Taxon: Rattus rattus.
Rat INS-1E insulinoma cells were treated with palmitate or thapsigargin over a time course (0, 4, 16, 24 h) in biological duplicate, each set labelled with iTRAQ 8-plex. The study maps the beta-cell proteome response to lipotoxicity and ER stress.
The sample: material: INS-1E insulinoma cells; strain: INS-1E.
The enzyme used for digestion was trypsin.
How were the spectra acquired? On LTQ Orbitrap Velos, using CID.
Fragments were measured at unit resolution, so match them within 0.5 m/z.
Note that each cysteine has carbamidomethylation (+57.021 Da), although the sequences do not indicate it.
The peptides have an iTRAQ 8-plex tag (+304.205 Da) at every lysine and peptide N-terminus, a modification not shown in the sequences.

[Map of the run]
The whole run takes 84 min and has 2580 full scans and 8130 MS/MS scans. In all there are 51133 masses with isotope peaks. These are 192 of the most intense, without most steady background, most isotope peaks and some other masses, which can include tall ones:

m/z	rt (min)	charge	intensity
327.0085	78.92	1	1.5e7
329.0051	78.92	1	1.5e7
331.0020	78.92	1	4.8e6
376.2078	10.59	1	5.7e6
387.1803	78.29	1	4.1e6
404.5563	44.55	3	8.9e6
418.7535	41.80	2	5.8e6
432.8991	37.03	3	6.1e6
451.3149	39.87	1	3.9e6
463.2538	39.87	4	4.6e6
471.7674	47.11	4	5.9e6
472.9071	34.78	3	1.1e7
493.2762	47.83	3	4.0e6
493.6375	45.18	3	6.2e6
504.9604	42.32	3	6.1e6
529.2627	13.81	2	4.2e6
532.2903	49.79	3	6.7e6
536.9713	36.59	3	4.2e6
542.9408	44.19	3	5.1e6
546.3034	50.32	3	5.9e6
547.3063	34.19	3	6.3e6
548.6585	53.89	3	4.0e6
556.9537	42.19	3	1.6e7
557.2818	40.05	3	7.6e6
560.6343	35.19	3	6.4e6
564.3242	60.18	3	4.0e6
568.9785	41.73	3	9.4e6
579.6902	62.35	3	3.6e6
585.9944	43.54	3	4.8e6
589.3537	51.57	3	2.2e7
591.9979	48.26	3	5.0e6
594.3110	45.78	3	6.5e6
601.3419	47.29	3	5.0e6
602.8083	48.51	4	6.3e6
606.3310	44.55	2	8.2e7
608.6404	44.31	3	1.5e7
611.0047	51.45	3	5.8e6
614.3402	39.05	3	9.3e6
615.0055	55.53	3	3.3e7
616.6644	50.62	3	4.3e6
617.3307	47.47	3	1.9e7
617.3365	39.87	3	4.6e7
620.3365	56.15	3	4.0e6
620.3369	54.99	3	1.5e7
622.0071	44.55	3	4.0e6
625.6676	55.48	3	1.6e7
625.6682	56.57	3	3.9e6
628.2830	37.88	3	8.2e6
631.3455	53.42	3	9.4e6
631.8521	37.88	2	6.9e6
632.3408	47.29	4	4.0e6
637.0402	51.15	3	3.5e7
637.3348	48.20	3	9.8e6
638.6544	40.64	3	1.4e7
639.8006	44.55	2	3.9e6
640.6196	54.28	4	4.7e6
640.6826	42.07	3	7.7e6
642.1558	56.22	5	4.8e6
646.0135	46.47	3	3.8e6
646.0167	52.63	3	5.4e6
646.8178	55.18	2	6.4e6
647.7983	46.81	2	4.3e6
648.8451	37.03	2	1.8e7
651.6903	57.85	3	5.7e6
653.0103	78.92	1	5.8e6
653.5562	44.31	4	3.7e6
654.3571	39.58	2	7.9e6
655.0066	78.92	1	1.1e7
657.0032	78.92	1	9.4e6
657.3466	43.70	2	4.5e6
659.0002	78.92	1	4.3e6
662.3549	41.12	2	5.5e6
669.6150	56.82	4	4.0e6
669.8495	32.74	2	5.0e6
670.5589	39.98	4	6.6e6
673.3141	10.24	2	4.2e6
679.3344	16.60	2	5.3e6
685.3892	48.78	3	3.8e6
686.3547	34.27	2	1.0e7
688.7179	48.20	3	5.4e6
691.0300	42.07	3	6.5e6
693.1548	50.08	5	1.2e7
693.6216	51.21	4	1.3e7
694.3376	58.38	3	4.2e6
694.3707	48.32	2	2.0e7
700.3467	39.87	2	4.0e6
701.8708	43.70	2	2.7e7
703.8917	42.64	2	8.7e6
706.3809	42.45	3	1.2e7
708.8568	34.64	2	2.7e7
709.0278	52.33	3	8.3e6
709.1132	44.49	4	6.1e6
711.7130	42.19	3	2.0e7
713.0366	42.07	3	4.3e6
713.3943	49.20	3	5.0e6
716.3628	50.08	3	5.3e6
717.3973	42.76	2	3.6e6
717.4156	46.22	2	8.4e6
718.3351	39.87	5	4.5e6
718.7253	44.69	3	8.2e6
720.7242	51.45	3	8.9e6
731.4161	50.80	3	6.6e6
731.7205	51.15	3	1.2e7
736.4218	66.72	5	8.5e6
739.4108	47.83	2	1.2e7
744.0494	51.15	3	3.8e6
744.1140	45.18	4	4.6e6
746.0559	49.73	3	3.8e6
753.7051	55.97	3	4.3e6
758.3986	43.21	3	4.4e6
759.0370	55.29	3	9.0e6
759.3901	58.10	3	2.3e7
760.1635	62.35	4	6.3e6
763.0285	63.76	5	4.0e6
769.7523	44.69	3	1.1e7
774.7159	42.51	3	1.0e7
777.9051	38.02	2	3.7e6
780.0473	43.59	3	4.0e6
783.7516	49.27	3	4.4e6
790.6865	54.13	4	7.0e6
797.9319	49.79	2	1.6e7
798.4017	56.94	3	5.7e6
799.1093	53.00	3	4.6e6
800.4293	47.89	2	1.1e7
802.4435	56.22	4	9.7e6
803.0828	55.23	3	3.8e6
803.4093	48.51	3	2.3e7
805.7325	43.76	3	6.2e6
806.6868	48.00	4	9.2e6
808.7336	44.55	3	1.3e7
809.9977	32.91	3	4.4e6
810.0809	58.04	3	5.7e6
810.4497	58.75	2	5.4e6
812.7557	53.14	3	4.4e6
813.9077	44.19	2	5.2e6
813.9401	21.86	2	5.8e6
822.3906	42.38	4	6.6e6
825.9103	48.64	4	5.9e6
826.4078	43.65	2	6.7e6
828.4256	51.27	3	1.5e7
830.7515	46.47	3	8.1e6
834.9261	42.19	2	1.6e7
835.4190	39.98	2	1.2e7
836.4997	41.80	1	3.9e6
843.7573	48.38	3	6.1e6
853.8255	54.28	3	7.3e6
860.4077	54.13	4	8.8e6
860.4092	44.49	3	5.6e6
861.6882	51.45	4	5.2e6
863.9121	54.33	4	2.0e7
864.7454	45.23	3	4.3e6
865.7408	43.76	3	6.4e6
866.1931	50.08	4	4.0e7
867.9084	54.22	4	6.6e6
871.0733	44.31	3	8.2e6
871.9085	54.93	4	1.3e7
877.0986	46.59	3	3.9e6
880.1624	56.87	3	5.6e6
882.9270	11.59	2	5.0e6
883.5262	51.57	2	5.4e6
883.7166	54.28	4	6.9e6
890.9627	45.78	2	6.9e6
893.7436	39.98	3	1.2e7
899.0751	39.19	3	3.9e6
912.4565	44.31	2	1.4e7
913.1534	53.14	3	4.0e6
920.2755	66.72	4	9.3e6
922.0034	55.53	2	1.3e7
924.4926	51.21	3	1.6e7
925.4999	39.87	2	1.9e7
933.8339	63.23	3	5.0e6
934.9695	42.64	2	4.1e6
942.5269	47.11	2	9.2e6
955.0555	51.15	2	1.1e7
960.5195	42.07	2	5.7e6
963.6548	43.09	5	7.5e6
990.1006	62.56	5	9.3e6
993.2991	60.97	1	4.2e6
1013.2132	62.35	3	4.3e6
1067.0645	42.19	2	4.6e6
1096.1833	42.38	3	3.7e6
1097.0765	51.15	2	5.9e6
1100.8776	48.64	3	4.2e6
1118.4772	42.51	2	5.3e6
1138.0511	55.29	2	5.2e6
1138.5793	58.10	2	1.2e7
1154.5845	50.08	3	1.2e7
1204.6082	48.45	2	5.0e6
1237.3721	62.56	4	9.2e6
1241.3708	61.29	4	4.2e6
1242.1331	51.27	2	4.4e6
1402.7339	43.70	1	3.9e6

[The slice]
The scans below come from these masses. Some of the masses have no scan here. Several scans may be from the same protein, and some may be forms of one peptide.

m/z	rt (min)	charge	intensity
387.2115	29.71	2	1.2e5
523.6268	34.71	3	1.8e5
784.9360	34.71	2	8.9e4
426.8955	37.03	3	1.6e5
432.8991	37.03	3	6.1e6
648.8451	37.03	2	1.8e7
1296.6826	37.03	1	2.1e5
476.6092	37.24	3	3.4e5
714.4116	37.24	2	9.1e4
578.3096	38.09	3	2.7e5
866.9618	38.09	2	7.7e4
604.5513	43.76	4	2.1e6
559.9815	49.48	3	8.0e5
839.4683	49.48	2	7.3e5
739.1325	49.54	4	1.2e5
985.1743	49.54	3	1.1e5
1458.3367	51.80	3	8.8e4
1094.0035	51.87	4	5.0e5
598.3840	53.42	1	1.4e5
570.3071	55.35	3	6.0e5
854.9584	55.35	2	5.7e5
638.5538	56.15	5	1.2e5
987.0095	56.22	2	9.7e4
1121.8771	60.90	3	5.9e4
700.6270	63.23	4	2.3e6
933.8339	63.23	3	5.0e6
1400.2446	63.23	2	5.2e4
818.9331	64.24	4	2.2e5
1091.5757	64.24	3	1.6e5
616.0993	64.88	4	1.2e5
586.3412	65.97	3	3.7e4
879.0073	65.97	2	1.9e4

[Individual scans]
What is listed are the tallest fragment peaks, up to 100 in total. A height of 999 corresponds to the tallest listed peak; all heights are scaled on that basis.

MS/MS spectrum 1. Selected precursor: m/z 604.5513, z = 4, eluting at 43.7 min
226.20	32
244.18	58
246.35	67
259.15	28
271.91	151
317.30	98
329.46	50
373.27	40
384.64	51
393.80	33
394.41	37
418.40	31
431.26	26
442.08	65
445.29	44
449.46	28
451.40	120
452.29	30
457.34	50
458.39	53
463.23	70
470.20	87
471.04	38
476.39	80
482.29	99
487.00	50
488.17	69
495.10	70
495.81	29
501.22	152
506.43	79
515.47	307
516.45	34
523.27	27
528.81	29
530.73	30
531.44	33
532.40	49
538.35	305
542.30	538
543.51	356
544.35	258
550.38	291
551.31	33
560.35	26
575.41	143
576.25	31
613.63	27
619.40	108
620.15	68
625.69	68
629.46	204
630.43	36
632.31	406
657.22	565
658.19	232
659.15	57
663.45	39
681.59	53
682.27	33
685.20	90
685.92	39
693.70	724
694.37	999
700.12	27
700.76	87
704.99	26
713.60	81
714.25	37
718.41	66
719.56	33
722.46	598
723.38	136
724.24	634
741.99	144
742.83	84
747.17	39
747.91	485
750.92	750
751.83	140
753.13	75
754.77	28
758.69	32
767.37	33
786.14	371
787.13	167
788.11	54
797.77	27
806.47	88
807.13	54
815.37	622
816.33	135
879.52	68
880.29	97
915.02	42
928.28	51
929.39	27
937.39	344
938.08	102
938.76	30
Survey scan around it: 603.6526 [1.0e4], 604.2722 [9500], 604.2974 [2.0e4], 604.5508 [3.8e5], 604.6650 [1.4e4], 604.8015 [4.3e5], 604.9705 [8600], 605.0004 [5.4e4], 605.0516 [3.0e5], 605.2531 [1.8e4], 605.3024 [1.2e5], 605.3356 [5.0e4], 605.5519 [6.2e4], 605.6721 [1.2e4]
Marked peaks:
m/z 271.91: y5++
m/z 317.30: y3
m/z 445.29: y4
m/z 470.20: b6++
m/z 515.47: y10++
m/z 531.44: b2
m/z 542.30: y5
m/z 629.46: b9++
m/z 657.22: y6
m/z 658.19: y6 iso1
m/z 693.70: b10++
m/z 722.46: b11++
m/z 741.99: b12-H2O++
m/z 750.92: b12++
m/z 786.14: y7
m/z 787.13: y7 iso1
m/z 806.47: b13-H2O++
m/z 815.37: b13++
m/z 880.29: b14++
m/z 937.39: b15++
Ranked matches:
1) ILHVN[+0.9840]GFNGEGGEEDPQAAR (confidence 65%)
2) ILHVNGFN[+0.9840]GEGGEEDPQAAR (confidence 20%)
Source protein: Guanine nucleotide-binding protein G(s) subunit alpha isoforms XLas (Gnas, Q63803, Rattus norvegicus)

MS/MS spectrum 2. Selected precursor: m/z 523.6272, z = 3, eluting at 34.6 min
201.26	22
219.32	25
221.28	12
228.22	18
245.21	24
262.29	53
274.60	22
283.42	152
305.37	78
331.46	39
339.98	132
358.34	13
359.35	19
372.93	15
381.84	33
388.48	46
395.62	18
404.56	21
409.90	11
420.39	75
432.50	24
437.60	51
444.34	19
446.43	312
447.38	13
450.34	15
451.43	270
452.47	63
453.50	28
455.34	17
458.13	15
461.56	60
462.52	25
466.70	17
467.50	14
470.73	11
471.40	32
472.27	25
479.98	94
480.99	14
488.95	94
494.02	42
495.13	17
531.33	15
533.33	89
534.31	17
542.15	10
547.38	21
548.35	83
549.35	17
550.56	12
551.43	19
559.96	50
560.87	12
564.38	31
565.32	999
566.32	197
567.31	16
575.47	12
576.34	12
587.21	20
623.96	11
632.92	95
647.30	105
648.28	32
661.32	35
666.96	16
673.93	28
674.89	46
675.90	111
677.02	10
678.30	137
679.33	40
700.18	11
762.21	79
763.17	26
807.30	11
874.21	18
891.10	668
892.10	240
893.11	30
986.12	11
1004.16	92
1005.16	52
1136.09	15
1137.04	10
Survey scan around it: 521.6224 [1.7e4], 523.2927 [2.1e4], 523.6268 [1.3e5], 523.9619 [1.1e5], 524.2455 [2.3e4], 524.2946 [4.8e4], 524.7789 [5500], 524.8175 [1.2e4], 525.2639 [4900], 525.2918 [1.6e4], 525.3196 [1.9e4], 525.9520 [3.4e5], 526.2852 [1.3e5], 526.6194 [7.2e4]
Marked peaks:
m/z 283.42: y2++
m/z 339.98: y3++
m/z 381.84: b4++
m/z 446.43: b5++
m/z 451.43: y1
m/z 452.47: y1 iso1
m/z 533.33: b2
m/z 534.31: b2 iso1
m/z 547.38: y2-H2O
m/z 548.35: y2-NH3
m/z 549.35: y2-NH3 iso1
m/z 559.96: b7++
m/z 565.32: y2
m/z 566.32: y2 iso1
m/z 647.30: b3
m/z 648.28: b3 iso1
m/z 661.32: y3-NH3
m/z 678.30: y3
m/z 679.33: y3 iso1
m/z 762.21: b4
m/z 763.17: b4 iso1
m/z 891.10: b5
m/z 892.10: b5 iso1
Ranked matches:
1) DLNDEINK (confidence 99%)
Source protein: RAB43, member RAS oncogene family (Isy1, A0A8I5ZL45, Rattus norvegicus)

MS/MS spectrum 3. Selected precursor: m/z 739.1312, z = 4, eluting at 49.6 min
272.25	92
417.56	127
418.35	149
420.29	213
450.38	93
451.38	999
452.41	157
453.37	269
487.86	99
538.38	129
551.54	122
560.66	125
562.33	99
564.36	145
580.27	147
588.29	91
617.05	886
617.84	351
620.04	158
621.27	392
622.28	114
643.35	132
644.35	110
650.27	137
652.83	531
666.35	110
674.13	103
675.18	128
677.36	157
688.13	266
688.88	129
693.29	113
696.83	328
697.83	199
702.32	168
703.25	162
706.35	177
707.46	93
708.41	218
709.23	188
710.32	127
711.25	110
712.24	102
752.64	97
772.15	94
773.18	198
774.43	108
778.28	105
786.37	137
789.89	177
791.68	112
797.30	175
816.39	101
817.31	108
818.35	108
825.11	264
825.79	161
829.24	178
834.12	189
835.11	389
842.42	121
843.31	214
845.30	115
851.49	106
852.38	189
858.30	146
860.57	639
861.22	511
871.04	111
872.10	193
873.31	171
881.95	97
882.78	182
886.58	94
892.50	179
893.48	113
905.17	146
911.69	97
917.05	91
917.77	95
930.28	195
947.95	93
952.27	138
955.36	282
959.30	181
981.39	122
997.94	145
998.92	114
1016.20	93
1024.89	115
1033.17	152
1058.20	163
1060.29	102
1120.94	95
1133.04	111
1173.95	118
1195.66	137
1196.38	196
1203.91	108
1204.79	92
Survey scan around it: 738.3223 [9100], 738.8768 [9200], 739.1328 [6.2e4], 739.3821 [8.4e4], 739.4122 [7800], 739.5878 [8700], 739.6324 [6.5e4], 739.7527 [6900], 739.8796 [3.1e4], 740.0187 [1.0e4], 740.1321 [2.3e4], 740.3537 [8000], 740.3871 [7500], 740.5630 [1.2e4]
Marked peaks:
m/z 451.38: y1
m/z 452.41: y1 iso1
m/z 564.36: y2
m/z 621.27: y3
m/z 650.27: b3
m/z 652.83: b10++
m/z 789.89: y11++
m/z 860.57: y13++
m/z 981.39: y15++
m/z 1024.89: y16++
m/z 1195.66: b20++
Ranked matches:
1) NCAALASQIAAEQNLDNDEGLK (confidence 99%)
Source protein: Programmed cell death 6-interacting protein (Pdcd6ip, Q9QZA2, Rattus norvegicus)

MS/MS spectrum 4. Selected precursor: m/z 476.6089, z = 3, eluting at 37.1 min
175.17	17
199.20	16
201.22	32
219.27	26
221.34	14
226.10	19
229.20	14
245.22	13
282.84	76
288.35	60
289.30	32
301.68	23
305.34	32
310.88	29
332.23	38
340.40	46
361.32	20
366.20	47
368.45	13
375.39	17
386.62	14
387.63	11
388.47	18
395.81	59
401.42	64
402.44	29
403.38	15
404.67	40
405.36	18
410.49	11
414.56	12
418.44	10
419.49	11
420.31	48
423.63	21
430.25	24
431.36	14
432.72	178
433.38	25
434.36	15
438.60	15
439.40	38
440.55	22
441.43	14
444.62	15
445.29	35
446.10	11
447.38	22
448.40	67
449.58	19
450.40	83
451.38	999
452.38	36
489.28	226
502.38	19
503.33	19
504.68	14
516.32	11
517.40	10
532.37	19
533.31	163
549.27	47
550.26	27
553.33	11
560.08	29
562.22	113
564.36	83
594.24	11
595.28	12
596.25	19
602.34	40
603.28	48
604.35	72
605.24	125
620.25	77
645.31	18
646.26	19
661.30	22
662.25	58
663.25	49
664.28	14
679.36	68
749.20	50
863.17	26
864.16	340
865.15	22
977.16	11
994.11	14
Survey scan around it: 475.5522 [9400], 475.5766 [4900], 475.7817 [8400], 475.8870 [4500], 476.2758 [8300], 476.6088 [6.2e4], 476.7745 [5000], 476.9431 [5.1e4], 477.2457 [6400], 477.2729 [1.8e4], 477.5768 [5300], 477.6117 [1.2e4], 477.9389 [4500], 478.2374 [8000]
Marked peaks:
m/z 404.67: y4++
m/z 420.31: b1
m/z 432.72: b5++
m/z 448.40: y5++
m/z 451.38: y1
m/z 452.38: y1 iso1
m/z 489.28: b6++
m/z 533.31: b2
m/z 564.36: y2
m/z 602.34: b3-H2O
m/z 620.25: b3
m/z 679.36: y3
m/z 749.20: b4
m/z 864.16: b5
m/z 865.15: b5 iso1
Ranked matches:
1) DISEDIK (confidence 90%)
2) DISEDLK (confidence 10%)
Source protein: V-type proton ATPase subunit H (Atp6v1h, A0A8I5ZWI2, Rattus norvegicus)

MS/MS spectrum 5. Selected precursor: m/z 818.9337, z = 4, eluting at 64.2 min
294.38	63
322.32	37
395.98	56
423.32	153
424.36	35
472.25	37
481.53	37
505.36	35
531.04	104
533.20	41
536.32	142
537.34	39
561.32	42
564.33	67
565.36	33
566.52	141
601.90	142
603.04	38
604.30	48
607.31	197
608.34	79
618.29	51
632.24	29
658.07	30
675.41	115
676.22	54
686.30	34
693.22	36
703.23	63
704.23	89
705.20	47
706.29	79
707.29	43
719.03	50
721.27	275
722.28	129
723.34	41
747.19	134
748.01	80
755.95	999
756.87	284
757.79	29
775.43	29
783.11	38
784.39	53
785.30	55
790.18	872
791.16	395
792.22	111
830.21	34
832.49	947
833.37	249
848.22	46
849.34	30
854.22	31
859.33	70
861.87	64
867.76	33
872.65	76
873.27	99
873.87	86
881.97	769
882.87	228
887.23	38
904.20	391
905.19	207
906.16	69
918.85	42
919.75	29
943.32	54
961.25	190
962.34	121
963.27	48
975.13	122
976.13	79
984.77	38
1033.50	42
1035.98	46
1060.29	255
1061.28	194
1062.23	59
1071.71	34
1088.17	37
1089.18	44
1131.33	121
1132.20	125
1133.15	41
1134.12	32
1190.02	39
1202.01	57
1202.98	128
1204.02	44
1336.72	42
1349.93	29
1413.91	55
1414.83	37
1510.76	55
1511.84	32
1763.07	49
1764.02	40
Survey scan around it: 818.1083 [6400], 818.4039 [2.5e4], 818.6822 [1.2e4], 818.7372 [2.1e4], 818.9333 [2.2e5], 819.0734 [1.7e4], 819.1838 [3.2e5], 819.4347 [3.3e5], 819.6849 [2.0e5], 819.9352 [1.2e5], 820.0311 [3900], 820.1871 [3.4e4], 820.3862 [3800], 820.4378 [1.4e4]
Marked peaks:
m/z 601.90: b9++
m/z 618.29: b3
m/z 675.41: b10++
m/z 693.22: y5
m/z 747.19: b4
m/z 748.01: b4 iso1
m/z 755.95: y13++
m/z 790.18: y6
m/z 791.16: y6 iso1
m/z 830.21: b5-H2O
m/z 832.49: b13++
m/z 848.22: b5
m/z 849.34: b5 iso1
m/z 861.87: y15++
m/z 873.27: b14-H2O++ or b14-NH3++
m/z 881.97: b14++
m/z 887.23: y7-NH3
m/z 904.20: y7
m/z 905.19: y7 iso1
m/z 918.85: y16++
m/z 943.32: b6-H2O
m/z 961.25: b6
m/z 975.13: y8
m/z 976.13: y8 iso1
m/z 1035.98: y18++
m/z 1060.29: b7
m/z 1061.28: b7 iso1
m/z 1131.33: b8
m/z 1510.76: y13
m/z 1511.84: y13 iso1
Ranked matches:
1) EAIETIVAAM[+15.9949]SNLVPPVELANPENQFR (confidence 99%)
Source protein: Guanine nucleotide-binding protein G(s) subunit alpha isoforms XLas (Gnas, Q63803, Rattus norvegicus)

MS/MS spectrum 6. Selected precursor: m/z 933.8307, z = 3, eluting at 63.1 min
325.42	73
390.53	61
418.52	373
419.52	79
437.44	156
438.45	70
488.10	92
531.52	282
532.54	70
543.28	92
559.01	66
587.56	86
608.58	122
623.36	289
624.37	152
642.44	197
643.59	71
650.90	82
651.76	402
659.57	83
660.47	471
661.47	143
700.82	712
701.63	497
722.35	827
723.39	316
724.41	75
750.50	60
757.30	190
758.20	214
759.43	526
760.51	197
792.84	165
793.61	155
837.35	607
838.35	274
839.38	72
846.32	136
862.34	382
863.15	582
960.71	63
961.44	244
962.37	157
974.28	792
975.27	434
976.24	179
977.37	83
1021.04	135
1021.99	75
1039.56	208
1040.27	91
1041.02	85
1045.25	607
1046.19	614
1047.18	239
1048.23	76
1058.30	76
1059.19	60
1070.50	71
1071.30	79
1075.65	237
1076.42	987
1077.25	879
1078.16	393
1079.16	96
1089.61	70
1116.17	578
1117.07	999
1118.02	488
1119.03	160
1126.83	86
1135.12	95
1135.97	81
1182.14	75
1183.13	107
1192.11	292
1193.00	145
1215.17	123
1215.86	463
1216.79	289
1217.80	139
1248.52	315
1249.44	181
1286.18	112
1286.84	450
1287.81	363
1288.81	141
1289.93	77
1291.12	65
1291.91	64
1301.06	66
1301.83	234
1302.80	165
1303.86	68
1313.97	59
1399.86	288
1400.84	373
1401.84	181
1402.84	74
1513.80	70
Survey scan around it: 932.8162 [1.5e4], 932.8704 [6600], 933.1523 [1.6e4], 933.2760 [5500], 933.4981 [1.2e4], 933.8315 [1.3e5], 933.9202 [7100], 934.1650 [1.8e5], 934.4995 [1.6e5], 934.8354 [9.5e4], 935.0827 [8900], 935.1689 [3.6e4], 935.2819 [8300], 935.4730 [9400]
Marked peaks:
m/z 437.44: y3
m/z 531.52: b2
m/z 532.54: b2 iso1
m/z 543.28: y15+++
m/z 559.01: y10++
m/z 608.58: y11++
m/z 623.36: y5
m/z 624.37: y5 iso1
m/z 642.44: b3-H2O
m/z 643.59: b3-H2O iso1
m/z 660.47: b3
m/z 661.47: b3 iso1
m/z 700.82: y13++
m/z 722.35: y6
m/z 723.39: y6 iso1
m/z 757.30: b11++ or y21+++
m/z 759.43: b4
m/z 760.51: b4 iso1
m/z 792.84: b12++
m/z 837.35: y7
m/z 838.35: y7 iso1
m/z 846.32: b5
m/z 862.34: y16++
m/z 961.44: b6
m/z 962.37: b6 iso1
m/z 974.28: y8
m/z 975.27: y8 iso1
m/z 1021.04: y19++
m/z 1039.56: b17++
m/z 1045.25: y9
m/z 1070.50: y20++
m/z 1076.42: b7
m/z 1135.12: y21++
m/z 1182.14: b20++
m/z 1286.84: y12
m/z 1287.81: y12 iso1
m/z 1301.83: b9
m/z 1302.80: b9 iso1
m/z 1399.86: y13
m/z 1400.84: b10
m/z 1401.84: b10 iso1
m/z 1513.80: b11
Ranked matches:
1) LLEVSDDPQVLAVAAHDVGEYVR (confidence 99%)
Source protein: V-type proton ATPase subunit H (Atp6v1h, A0A8I5ZWI2, Rattus norvegicus)

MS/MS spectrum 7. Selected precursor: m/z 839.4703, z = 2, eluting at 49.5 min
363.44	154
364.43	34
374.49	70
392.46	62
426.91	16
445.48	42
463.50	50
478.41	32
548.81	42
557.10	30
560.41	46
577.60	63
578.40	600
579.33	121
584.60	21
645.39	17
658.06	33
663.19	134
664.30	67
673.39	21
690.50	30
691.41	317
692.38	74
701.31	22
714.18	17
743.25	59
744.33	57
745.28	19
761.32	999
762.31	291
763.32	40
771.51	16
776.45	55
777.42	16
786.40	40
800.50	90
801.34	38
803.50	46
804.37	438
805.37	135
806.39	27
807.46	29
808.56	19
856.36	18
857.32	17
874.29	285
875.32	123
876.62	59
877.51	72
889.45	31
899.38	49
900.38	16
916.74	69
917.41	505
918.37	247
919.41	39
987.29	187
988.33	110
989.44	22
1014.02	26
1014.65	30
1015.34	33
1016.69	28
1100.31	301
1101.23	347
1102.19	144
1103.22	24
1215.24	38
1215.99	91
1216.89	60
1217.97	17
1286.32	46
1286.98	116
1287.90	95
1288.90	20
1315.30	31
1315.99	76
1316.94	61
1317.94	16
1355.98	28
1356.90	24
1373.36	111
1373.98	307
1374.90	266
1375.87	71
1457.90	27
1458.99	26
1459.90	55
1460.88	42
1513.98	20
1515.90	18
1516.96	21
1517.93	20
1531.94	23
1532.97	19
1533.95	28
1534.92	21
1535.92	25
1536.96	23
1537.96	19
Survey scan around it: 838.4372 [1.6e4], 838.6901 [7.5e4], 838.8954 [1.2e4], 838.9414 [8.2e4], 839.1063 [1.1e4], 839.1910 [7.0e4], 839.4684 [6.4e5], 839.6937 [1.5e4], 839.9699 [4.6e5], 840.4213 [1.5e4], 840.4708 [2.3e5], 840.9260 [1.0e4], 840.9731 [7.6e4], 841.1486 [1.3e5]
Marked peaks:
m/z 578.40: b3
m/z 579.33: b3 iso1
m/z 663.19: a4
m/z 673.39: b4-H2O
m/z 691.41: b4
m/z 692.38: b4 iso1
m/z 743.25: y7-H2O
m/z 761.32: y7
m/z 762.31: y7 iso1
m/z 776.45: a5
m/z 786.40: b5-H2O
m/z 804.37: b5
m/z 805.37: b5 iso1
m/z 874.29: y8
m/z 875.32: y8 iso1
m/z 899.38: b6-H2O
m/z 900.38: b6-H2O iso1
m/z 917.41: b6
m/z 918.37: b6 iso1
m/z 987.29: y9
m/z 988.33: y9 iso1
m/z 1014.65: b7
m/z 1100.31: y10
Ranked matches:
1) SADLLLPSVDTSR (confidence 99%)
Source protein: Ankyrin repeat and sterile alpha motif domain containing 1A (Anks1a, A0A8I6AJG9, Rattus norvegicus)

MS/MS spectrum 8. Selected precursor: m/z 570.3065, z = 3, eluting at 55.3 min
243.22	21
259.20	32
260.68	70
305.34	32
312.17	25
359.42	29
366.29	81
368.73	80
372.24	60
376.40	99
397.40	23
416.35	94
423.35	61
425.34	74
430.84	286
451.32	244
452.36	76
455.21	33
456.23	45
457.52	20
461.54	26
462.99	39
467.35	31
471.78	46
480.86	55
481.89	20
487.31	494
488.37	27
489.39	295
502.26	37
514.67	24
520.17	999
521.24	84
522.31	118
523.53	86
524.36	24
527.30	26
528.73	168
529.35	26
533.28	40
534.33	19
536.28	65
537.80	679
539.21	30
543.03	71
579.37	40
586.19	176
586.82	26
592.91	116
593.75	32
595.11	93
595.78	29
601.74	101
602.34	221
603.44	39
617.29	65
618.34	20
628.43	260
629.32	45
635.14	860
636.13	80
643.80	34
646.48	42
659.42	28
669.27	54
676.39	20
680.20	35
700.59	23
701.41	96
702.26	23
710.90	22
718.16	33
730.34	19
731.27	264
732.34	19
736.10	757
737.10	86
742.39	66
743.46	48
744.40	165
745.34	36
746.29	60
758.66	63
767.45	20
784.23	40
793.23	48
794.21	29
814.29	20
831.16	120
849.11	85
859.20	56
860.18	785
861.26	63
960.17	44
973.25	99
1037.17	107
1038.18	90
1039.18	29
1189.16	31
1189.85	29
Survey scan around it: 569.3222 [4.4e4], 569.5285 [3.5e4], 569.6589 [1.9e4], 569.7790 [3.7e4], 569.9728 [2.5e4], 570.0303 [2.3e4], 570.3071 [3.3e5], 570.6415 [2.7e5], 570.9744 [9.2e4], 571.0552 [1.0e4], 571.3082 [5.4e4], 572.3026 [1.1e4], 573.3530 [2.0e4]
Marked peaks:
m/z 366.29: b4++
m/z 368.73: y6++
m/z 430.84: b5++
m/z 487.31: b6++
m/z 489.39: b2 or y8++
m/z 520.17: y4
m/z 521.24: y4 iso1
m/z 528.73: b7-H2O++
m/z 537.80: b7++
m/z 586.19: b8-H2O++
m/z 595.11: b8++
m/z 601.74: y10-H2O++
m/z 602.34: b3
m/z 603.44: b3 iso1
m/z 635.14: y5
m/z 636.13: y5 iso1
m/z 731.27: b4
m/z 732.34: b4 iso1
m/z 736.10: y6
m/z 737.10: y6 iso1
m/z 849.11: y7
m/z 860.18: b5
m/z 861.26: b5 iso1
m/z 973.25: b6
Ranked matches:
1) ALLEELTDPTM[+15.9949]R (confidence 99%)
Source protein: Ankyrin repeat and sterile alpha motif domain containing 1A (Anks1a, A0A8I6AJG9, Rattus norvegicus)

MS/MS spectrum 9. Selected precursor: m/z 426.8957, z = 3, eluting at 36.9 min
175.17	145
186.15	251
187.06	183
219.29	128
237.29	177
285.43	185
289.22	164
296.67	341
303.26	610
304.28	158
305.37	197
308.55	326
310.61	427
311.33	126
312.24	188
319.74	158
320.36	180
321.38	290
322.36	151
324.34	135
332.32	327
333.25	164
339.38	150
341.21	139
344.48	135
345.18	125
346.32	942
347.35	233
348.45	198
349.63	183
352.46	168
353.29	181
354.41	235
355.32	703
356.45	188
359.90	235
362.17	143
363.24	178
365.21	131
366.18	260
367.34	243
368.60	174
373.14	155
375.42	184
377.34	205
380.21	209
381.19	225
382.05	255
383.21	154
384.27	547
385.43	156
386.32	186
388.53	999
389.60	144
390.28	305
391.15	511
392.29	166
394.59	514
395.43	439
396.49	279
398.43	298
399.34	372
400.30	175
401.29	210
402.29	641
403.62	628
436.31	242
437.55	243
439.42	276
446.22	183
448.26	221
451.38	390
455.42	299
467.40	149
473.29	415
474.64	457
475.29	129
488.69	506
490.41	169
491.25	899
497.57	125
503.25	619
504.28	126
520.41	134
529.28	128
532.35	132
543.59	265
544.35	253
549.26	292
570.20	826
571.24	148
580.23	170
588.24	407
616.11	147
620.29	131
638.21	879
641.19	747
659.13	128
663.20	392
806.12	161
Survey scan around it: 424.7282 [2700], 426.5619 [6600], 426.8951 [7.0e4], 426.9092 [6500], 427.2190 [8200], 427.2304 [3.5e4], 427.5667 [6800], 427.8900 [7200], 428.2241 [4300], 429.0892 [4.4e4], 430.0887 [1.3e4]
Marked peaks:
m/z 175.17: y1
m/z 237.29: y4++
m/z 303.26: y2
m/z 321.38: y6++
m/z 346.32: b4-H2O++
m/z 355.32: b4++
m/z 384.27: y3-H2O
m/z 385.43: y3-H2O iso1
m/z 402.29: y3
m/z 403.62: b5++
m/z 439.42: b6++
m/z 473.29: y4
m/z 488.69: b7++
m/z 491.25: b2
m/z 570.20: y5
m/z 571.24: y5 iso1
m/z 638.21: b3
m/z 641.19: y6
Ranked matches:
1) DAFAD[-18.0106]AVQR (confidence 80%)
Source protein: Far upstream element-binding protein 2 (Khsrp, Q99PF5, Rattus norvegicus), if the peptide is right

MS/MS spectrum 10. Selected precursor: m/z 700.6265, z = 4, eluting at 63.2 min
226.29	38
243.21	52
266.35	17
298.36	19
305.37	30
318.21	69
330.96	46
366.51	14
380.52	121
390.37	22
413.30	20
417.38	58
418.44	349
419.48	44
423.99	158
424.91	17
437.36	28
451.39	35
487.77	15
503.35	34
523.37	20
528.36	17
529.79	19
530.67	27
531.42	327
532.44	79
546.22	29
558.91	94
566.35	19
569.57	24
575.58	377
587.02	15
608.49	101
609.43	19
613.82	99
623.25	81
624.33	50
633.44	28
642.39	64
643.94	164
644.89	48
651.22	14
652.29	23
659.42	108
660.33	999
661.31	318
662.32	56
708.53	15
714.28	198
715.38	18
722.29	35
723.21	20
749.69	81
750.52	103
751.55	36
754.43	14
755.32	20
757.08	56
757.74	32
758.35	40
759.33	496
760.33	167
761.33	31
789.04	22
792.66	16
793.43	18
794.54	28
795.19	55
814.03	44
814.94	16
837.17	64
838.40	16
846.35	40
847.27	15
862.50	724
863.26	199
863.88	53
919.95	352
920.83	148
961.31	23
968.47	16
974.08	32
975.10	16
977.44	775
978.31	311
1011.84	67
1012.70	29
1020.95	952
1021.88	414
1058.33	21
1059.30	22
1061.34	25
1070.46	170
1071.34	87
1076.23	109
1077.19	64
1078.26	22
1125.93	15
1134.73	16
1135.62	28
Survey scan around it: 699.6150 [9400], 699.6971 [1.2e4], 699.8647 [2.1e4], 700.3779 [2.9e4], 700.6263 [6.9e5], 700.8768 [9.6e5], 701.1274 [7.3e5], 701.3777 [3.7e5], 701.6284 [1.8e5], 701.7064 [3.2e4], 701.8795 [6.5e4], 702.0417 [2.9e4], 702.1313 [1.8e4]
Same neutral mass as scan 6, at another charge and at about the same time. The peaks in common include scan 6's y3, y5, y6, y10++, y11++, y16++, y19++ and y20++.
Marked peaks:
m/z 380.52: b4++
m/z 418.44: b1
m/z 419.48: b1 iso1
m/z 437.36: y3
m/z 503.35: a2
m/z 531.42: b2
m/z 532.44: b2 iso1
m/z 558.91: y10++
m/z 575.58: y16+++
m/z 608.49: y11++
m/z 613.82: y17+++
m/z 623.25: y5
m/z 642.39: b3-H2O
m/z 643.94: y12++
m/z 660.33: b3
m/z 661.31: b3 iso1
m/z 714.28: y20+++
m/z 722.29: y6
m/z 723.21: y6 iso1
m/z 749.69: y14++
m/z 759.33: b4
m/z 760.33: b4 iso1
m/z 814.03: y15++
m/z 846.35: b5
m/z 847.27: b5 iso1
m/z 862.50: y16++
m/z 919.95: y17++
m/z 977.44: y18++
m/z 1020.95: y19++
m/z 1070.46: y20++
Ranked matches:
1) LLEVSDDPQVLAVAAHDVGEYVR (confidence 99%)
Source protein: V-type proton ATPase subunit H (Atp6v1h, A0A8I5ZWI2, Rattus norvegicus)

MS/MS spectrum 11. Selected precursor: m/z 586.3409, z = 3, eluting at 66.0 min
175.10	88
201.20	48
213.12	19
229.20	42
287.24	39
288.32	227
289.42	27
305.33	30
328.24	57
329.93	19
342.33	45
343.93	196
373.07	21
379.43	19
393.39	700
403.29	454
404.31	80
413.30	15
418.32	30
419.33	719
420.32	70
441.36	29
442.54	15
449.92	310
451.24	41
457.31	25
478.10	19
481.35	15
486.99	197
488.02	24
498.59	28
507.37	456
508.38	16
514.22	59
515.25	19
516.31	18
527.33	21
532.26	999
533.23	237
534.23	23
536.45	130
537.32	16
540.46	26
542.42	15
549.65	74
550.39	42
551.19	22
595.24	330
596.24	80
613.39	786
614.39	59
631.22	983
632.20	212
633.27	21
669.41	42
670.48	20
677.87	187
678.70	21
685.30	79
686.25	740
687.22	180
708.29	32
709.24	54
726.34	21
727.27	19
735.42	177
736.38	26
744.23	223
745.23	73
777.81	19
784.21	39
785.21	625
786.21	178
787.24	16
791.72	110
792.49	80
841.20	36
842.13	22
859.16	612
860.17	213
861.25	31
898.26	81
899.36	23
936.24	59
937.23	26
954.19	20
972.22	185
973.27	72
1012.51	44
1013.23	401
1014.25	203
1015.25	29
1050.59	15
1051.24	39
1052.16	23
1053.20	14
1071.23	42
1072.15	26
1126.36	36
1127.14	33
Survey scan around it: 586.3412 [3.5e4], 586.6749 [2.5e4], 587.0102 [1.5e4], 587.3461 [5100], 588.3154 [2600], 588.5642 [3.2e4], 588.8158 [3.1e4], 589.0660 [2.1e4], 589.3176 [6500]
Marked peaks:
m/z 175.10: y1
m/z 288.32: y2
m/z 403.29: y3
m/z 404.31: y3 iso1
m/z 419.33: b1
m/z 420.32: b1 iso1
m/z 449.92: b6++
m/z 486.99: y8++
m/z 507.37: b7++
m/z 532.26: y4
m/z 533.23: y4 iso1
m/z 536.45: y9++
m/z 613.39: b9++
m/z 631.22: y5
m/z 632.20: y5 iso1
m/z 677.87: b10++
m/z 686.25: b4
m/z 687.22: b4 iso1
m/z 735.42: b11++
m/z 744.23: y6
m/z 745.23: y6 iso1
m/z 785.21: b5
m/z 786.21: b5 iso1
m/z 791.72: b12++
m/z 859.16: y7
m/z 860.17: y7 iso1
m/z 898.26: b6
m/z 899.36: b6 iso1
m/z 972.22: y8
m/z 973.27: y8 iso1
m/z 1013.23: b7
m/z 1014.25: b7 iso1
Ranked matches:
1) NPGLVLDIVEDLR (confidence 99%)
Source protein: Deoxyhypusine synthase (Dhps, Q6AY53, Rattus norvegicus)

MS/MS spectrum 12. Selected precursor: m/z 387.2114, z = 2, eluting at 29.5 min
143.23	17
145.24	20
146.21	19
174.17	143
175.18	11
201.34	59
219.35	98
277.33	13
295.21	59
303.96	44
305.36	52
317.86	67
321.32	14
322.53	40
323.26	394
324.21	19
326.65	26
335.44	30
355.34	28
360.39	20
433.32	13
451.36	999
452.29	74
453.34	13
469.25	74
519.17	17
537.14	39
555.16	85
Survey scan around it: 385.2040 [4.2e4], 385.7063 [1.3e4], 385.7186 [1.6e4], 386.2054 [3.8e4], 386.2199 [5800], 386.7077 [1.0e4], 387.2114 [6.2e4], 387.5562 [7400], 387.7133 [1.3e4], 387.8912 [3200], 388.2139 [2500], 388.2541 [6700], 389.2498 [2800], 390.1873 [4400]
Marked peaks: -
Ranked matches: none found

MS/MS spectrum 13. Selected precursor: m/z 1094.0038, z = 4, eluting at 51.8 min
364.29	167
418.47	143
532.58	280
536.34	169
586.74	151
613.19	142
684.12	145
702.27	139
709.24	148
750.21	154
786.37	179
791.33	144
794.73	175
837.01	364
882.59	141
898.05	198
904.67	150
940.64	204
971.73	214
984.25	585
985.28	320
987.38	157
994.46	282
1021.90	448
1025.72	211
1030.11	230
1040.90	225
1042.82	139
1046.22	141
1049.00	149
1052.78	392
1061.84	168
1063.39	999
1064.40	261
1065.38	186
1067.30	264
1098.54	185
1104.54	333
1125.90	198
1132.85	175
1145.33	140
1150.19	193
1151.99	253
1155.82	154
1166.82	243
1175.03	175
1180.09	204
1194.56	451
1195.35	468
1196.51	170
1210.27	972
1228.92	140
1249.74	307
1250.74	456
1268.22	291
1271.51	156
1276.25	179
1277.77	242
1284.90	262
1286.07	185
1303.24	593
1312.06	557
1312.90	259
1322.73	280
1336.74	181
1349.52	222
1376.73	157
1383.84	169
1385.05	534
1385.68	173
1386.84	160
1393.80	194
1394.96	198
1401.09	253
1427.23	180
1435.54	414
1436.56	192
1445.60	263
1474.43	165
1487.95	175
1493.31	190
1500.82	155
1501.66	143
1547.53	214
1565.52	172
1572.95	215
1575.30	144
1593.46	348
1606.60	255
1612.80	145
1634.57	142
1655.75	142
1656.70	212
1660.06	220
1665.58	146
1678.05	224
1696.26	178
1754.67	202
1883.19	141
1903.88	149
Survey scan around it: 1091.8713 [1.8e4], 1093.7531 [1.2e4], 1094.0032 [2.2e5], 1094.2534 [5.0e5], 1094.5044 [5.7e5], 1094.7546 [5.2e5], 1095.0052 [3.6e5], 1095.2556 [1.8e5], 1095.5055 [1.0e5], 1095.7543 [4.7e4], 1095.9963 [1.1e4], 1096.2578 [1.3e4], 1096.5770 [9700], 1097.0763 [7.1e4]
Marked peaks:
m/z 837.01: y7
m/z 984.25: b6
m/z 985.28: b6 iso1
m/z 1021.90: b17++
m/z 1042.82: y18++
m/z 1046.22: y9-NH3
m/z 1063.39: y9
m/z 1064.40: y9 iso1
m/z 1150.19: y10
m/z 1194.56: y21++
m/z 1276.25: y22++
m/z 1312.06: y23++
m/z 1500.82: y26++
m/z 1572.95: y28++
m/z 1655.75: b28++
Ranked matches:
1) LSGQM[+15.9949]FSTGSGNTYAYGVM[+15.9949]DSGYRQDLSPEEAYDLAR (confidence 90%)
Source protein: Proteasome subunit beta type-8 (Psmb8, P28064, Rattus norvegicus)

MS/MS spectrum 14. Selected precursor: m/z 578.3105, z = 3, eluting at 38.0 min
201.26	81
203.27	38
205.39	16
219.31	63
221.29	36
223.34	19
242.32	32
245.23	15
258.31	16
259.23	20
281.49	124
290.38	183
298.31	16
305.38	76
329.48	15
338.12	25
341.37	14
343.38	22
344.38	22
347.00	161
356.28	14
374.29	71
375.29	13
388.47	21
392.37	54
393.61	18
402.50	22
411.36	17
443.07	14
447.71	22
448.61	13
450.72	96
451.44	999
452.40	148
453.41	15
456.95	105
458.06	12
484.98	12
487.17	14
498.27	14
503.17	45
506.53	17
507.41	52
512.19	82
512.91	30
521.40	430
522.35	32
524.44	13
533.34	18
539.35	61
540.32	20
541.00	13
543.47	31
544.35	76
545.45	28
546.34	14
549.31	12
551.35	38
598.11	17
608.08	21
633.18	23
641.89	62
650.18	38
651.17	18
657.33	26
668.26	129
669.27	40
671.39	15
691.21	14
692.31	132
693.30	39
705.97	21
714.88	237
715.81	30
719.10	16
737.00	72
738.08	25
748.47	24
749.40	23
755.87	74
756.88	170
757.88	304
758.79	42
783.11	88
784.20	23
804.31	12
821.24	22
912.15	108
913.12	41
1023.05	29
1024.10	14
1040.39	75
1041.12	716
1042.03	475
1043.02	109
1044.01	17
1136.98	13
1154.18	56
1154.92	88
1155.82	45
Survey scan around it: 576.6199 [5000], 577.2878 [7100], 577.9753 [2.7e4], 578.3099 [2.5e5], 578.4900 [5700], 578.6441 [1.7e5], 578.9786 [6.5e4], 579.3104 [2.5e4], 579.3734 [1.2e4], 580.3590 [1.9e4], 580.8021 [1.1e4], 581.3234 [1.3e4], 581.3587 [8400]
Marked peaks:
m/z 290.38: y2++
m/z 347.00: y3++
m/z 451.44: y1
m/z 452.40: y1 iso1
m/z 456.95: b5++
m/z 512.19: b6-H2O++
m/z 521.40: b6++
m/z 539.35: b2
m/z 540.32: b2 iso1
m/z 650.18: b3-H2O
m/z 651.17: b3-H2O iso1
m/z 668.26: b3
m/z 669.27: b3 iso1
m/z 692.31: y3
m/z 693.30: y3 iso1
m/z 783.11: b4
m/z 784.20: b4 iso1
m/z 821.24: y4
m/z 912.15: b5
m/z 913.12: b5 iso1
m/z 1041.12: b6
m/z 1042.03: b6 iso1
Ranked matches:
1) SFEDEEIQK (confidence 99%)
Source protein: A-kinase anchor protein 8 (Akap8, Q63014, Rattus norvegicus)

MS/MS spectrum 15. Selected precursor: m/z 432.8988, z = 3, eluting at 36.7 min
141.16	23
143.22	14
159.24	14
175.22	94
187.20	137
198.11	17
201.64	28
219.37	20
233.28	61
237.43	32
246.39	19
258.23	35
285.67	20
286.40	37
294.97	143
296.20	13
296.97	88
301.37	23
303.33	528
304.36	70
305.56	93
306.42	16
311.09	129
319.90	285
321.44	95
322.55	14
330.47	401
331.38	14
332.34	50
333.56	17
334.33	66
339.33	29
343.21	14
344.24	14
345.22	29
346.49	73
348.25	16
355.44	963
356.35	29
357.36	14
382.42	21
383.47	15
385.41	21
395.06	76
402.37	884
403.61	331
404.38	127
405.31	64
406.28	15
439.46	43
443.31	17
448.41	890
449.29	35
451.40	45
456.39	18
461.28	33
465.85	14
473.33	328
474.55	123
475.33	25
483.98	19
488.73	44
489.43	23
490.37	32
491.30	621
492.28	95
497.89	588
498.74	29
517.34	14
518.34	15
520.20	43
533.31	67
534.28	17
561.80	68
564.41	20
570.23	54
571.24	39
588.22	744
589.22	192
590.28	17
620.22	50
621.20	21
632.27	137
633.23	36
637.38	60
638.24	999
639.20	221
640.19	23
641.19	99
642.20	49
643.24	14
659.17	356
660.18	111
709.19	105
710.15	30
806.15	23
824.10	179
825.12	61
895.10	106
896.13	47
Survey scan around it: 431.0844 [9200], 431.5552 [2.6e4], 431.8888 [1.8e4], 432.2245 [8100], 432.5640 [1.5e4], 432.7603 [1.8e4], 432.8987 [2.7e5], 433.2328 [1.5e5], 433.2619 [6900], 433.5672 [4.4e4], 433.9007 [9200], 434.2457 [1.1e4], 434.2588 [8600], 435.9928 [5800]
Marked peaks:
m/z 175.22: y1
m/z 294.97: y5++
m/z 303.33: y2
m/z 330.47: y6++
m/z 355.44: b4++
m/z 402.37: y3
m/z 448.41: b6++
m/z 473.33: y4
m/z 491.30: b2
m/z 492.28: b2 iso1
m/z 497.89: b7++
m/z 588.22: y5
m/z 589.22: y5 iso1
m/z 620.22: b3-H2O
m/z 621.20: b3-H2O iso1
m/z 638.24: b3
m/z 639.20: b3 iso1
m/z 659.17: y6
m/z 660.18: y6 iso1
m/z 709.19: b4
m/z 710.15: b4 iso1
m/z 824.10: b5
m/z 825.12: b5 iso1
Ranked matches:
1) DAFADAVQR (confidence 99%)
Source protein: Far upstream element-binding protein 2 (Khsrp, Q99PF5, Rattus norvegicus)

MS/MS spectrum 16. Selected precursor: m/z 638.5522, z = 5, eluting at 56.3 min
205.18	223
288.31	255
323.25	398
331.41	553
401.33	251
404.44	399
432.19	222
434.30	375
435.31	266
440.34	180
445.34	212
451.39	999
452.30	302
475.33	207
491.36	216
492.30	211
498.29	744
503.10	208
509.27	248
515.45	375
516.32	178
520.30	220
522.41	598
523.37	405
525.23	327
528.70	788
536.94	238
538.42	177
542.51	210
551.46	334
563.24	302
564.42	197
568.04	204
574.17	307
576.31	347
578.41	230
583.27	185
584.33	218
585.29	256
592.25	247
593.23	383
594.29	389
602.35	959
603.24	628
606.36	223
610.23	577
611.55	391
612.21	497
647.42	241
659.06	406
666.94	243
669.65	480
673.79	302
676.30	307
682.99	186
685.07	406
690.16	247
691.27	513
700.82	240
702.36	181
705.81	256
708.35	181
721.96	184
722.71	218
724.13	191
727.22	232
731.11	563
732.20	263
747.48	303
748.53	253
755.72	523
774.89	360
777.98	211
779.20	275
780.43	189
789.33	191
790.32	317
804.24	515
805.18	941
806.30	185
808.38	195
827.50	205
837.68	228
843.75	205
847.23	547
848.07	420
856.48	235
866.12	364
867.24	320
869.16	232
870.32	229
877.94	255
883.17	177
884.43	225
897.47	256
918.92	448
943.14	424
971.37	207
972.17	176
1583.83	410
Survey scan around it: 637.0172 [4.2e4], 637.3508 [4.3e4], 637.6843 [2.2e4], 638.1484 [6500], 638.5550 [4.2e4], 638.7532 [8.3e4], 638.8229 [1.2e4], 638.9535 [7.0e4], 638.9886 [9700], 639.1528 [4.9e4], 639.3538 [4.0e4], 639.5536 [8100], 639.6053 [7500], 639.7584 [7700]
Marked peaks: -
Ranked matches: not identified

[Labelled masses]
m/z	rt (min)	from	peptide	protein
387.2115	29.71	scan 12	not assigned	-
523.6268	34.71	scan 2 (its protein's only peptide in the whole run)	DLNDEINK	Isy1 (rests on one peptide)
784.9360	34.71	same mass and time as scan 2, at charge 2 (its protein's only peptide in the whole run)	DLNDEINK	Isy1 (rests on one peptide)
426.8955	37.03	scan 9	DAFAD[-18.0106]AVQR (uncertain)	Khsrp, if the peptide is right
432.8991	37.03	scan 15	DAFADAVQR	Khsrp
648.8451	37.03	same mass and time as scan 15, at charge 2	DAFADAVQR	Khsrp
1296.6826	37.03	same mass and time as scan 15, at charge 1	DAFADAVQR	Khsrp
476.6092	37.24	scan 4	DISEDIK	Atp6v1h
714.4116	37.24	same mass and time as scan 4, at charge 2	DISEDIK	Atp6v1h
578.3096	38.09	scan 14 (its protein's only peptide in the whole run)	SFEDEEIQK	Akap8 (rests on one peptide)
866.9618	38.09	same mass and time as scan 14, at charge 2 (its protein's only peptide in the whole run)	SFEDEEIQK	Akap8 (rests on one peptide)
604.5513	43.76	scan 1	ILHVN[+0.9840]GFNGEGGEEDPQAAR (site uncertain)	Gnas
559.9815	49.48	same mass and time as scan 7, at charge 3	SADLLLPSVDTSR	Anks1a
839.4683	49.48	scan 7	SADLLLPSVDTSR	Anks1a
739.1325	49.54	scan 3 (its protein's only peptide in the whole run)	NCAALASQIAAEQNLDNDEGLK	Pdcd6ip (rests on one peptide)
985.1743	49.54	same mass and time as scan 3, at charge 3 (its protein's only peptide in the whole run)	NCAALASQIAAEQNLDNDEGLK	Pdcd6ip (rests on one peptide)
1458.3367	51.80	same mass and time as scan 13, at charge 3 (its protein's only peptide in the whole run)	LSGQM[+15.9949]FSTGSGNTYAYGVM[+15.9949]DSGYRQDLSPEEAYDLAR	Psmb8 (rests on one peptide)
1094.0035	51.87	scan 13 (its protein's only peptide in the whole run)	LSGQM[+15.9949]FSTGSGNTYAYGVM[+15.9949]DSGYRQDLSPEEAYDLAR	Psmb8 (rests on one peptide)
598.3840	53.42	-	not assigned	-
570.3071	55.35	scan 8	ALLEELTDPTM[+15.9949]R	Anks1a
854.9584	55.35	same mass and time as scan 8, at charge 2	ALLEELTDPTM[+15.9949]R	Anks1a
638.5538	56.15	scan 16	not assigned	-
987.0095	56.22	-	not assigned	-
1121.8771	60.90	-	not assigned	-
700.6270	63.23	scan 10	LLEVSDDPQVLAVAAHDVGEYVR	Atp6v1h
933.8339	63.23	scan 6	LLEVSDDPQVLAVAAHDVGEYVR	Atp6v1h
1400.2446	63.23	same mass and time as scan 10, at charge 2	LLEVSDDPQVLAVAAHDVGEYVR	Atp6v1h
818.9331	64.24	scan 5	EAIETIVAAM[+15.9949]SNLVPPVELANPENQFR	Gnas
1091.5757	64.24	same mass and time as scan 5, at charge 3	EAIETIVAAM[+15.9949]SNLVPPVELANPENQFR	Gnas
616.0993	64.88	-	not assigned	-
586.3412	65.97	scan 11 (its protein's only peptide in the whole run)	NPGLVLDIVEDLR	Dhps (rests on one peptide)
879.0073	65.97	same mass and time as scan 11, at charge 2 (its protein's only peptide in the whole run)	NPGLVLDIVEDLR	Dhps (rests on one peptide)

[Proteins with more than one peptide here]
- Scans 1 and 5: 2 peptides of Guanine nucleotide-binding protein G(s) subunit alpha isoforms XLas (Gnas, Q63803, Rattus norvegicus). These scans cover residues 812-831 and 851-877 of its 1144 residues.
- Scans 4, 6 and 10: 2 peptides of V-type proton ATPase subunit H (Atp6v1h, A0A8I5ZWI2, Rattus norvegicus). These scans cover residues 330-336 and 397-419 of its 491 residues.
- Scans 7 and 8: 2 peptides of Ankyrin repeat and sterile alpha motif domain containing 1A (Anks1a, A0A8I6AJG9, Rattus norvegicus). These scans cover residues 164-175 and 864-876 of its 1161 residues.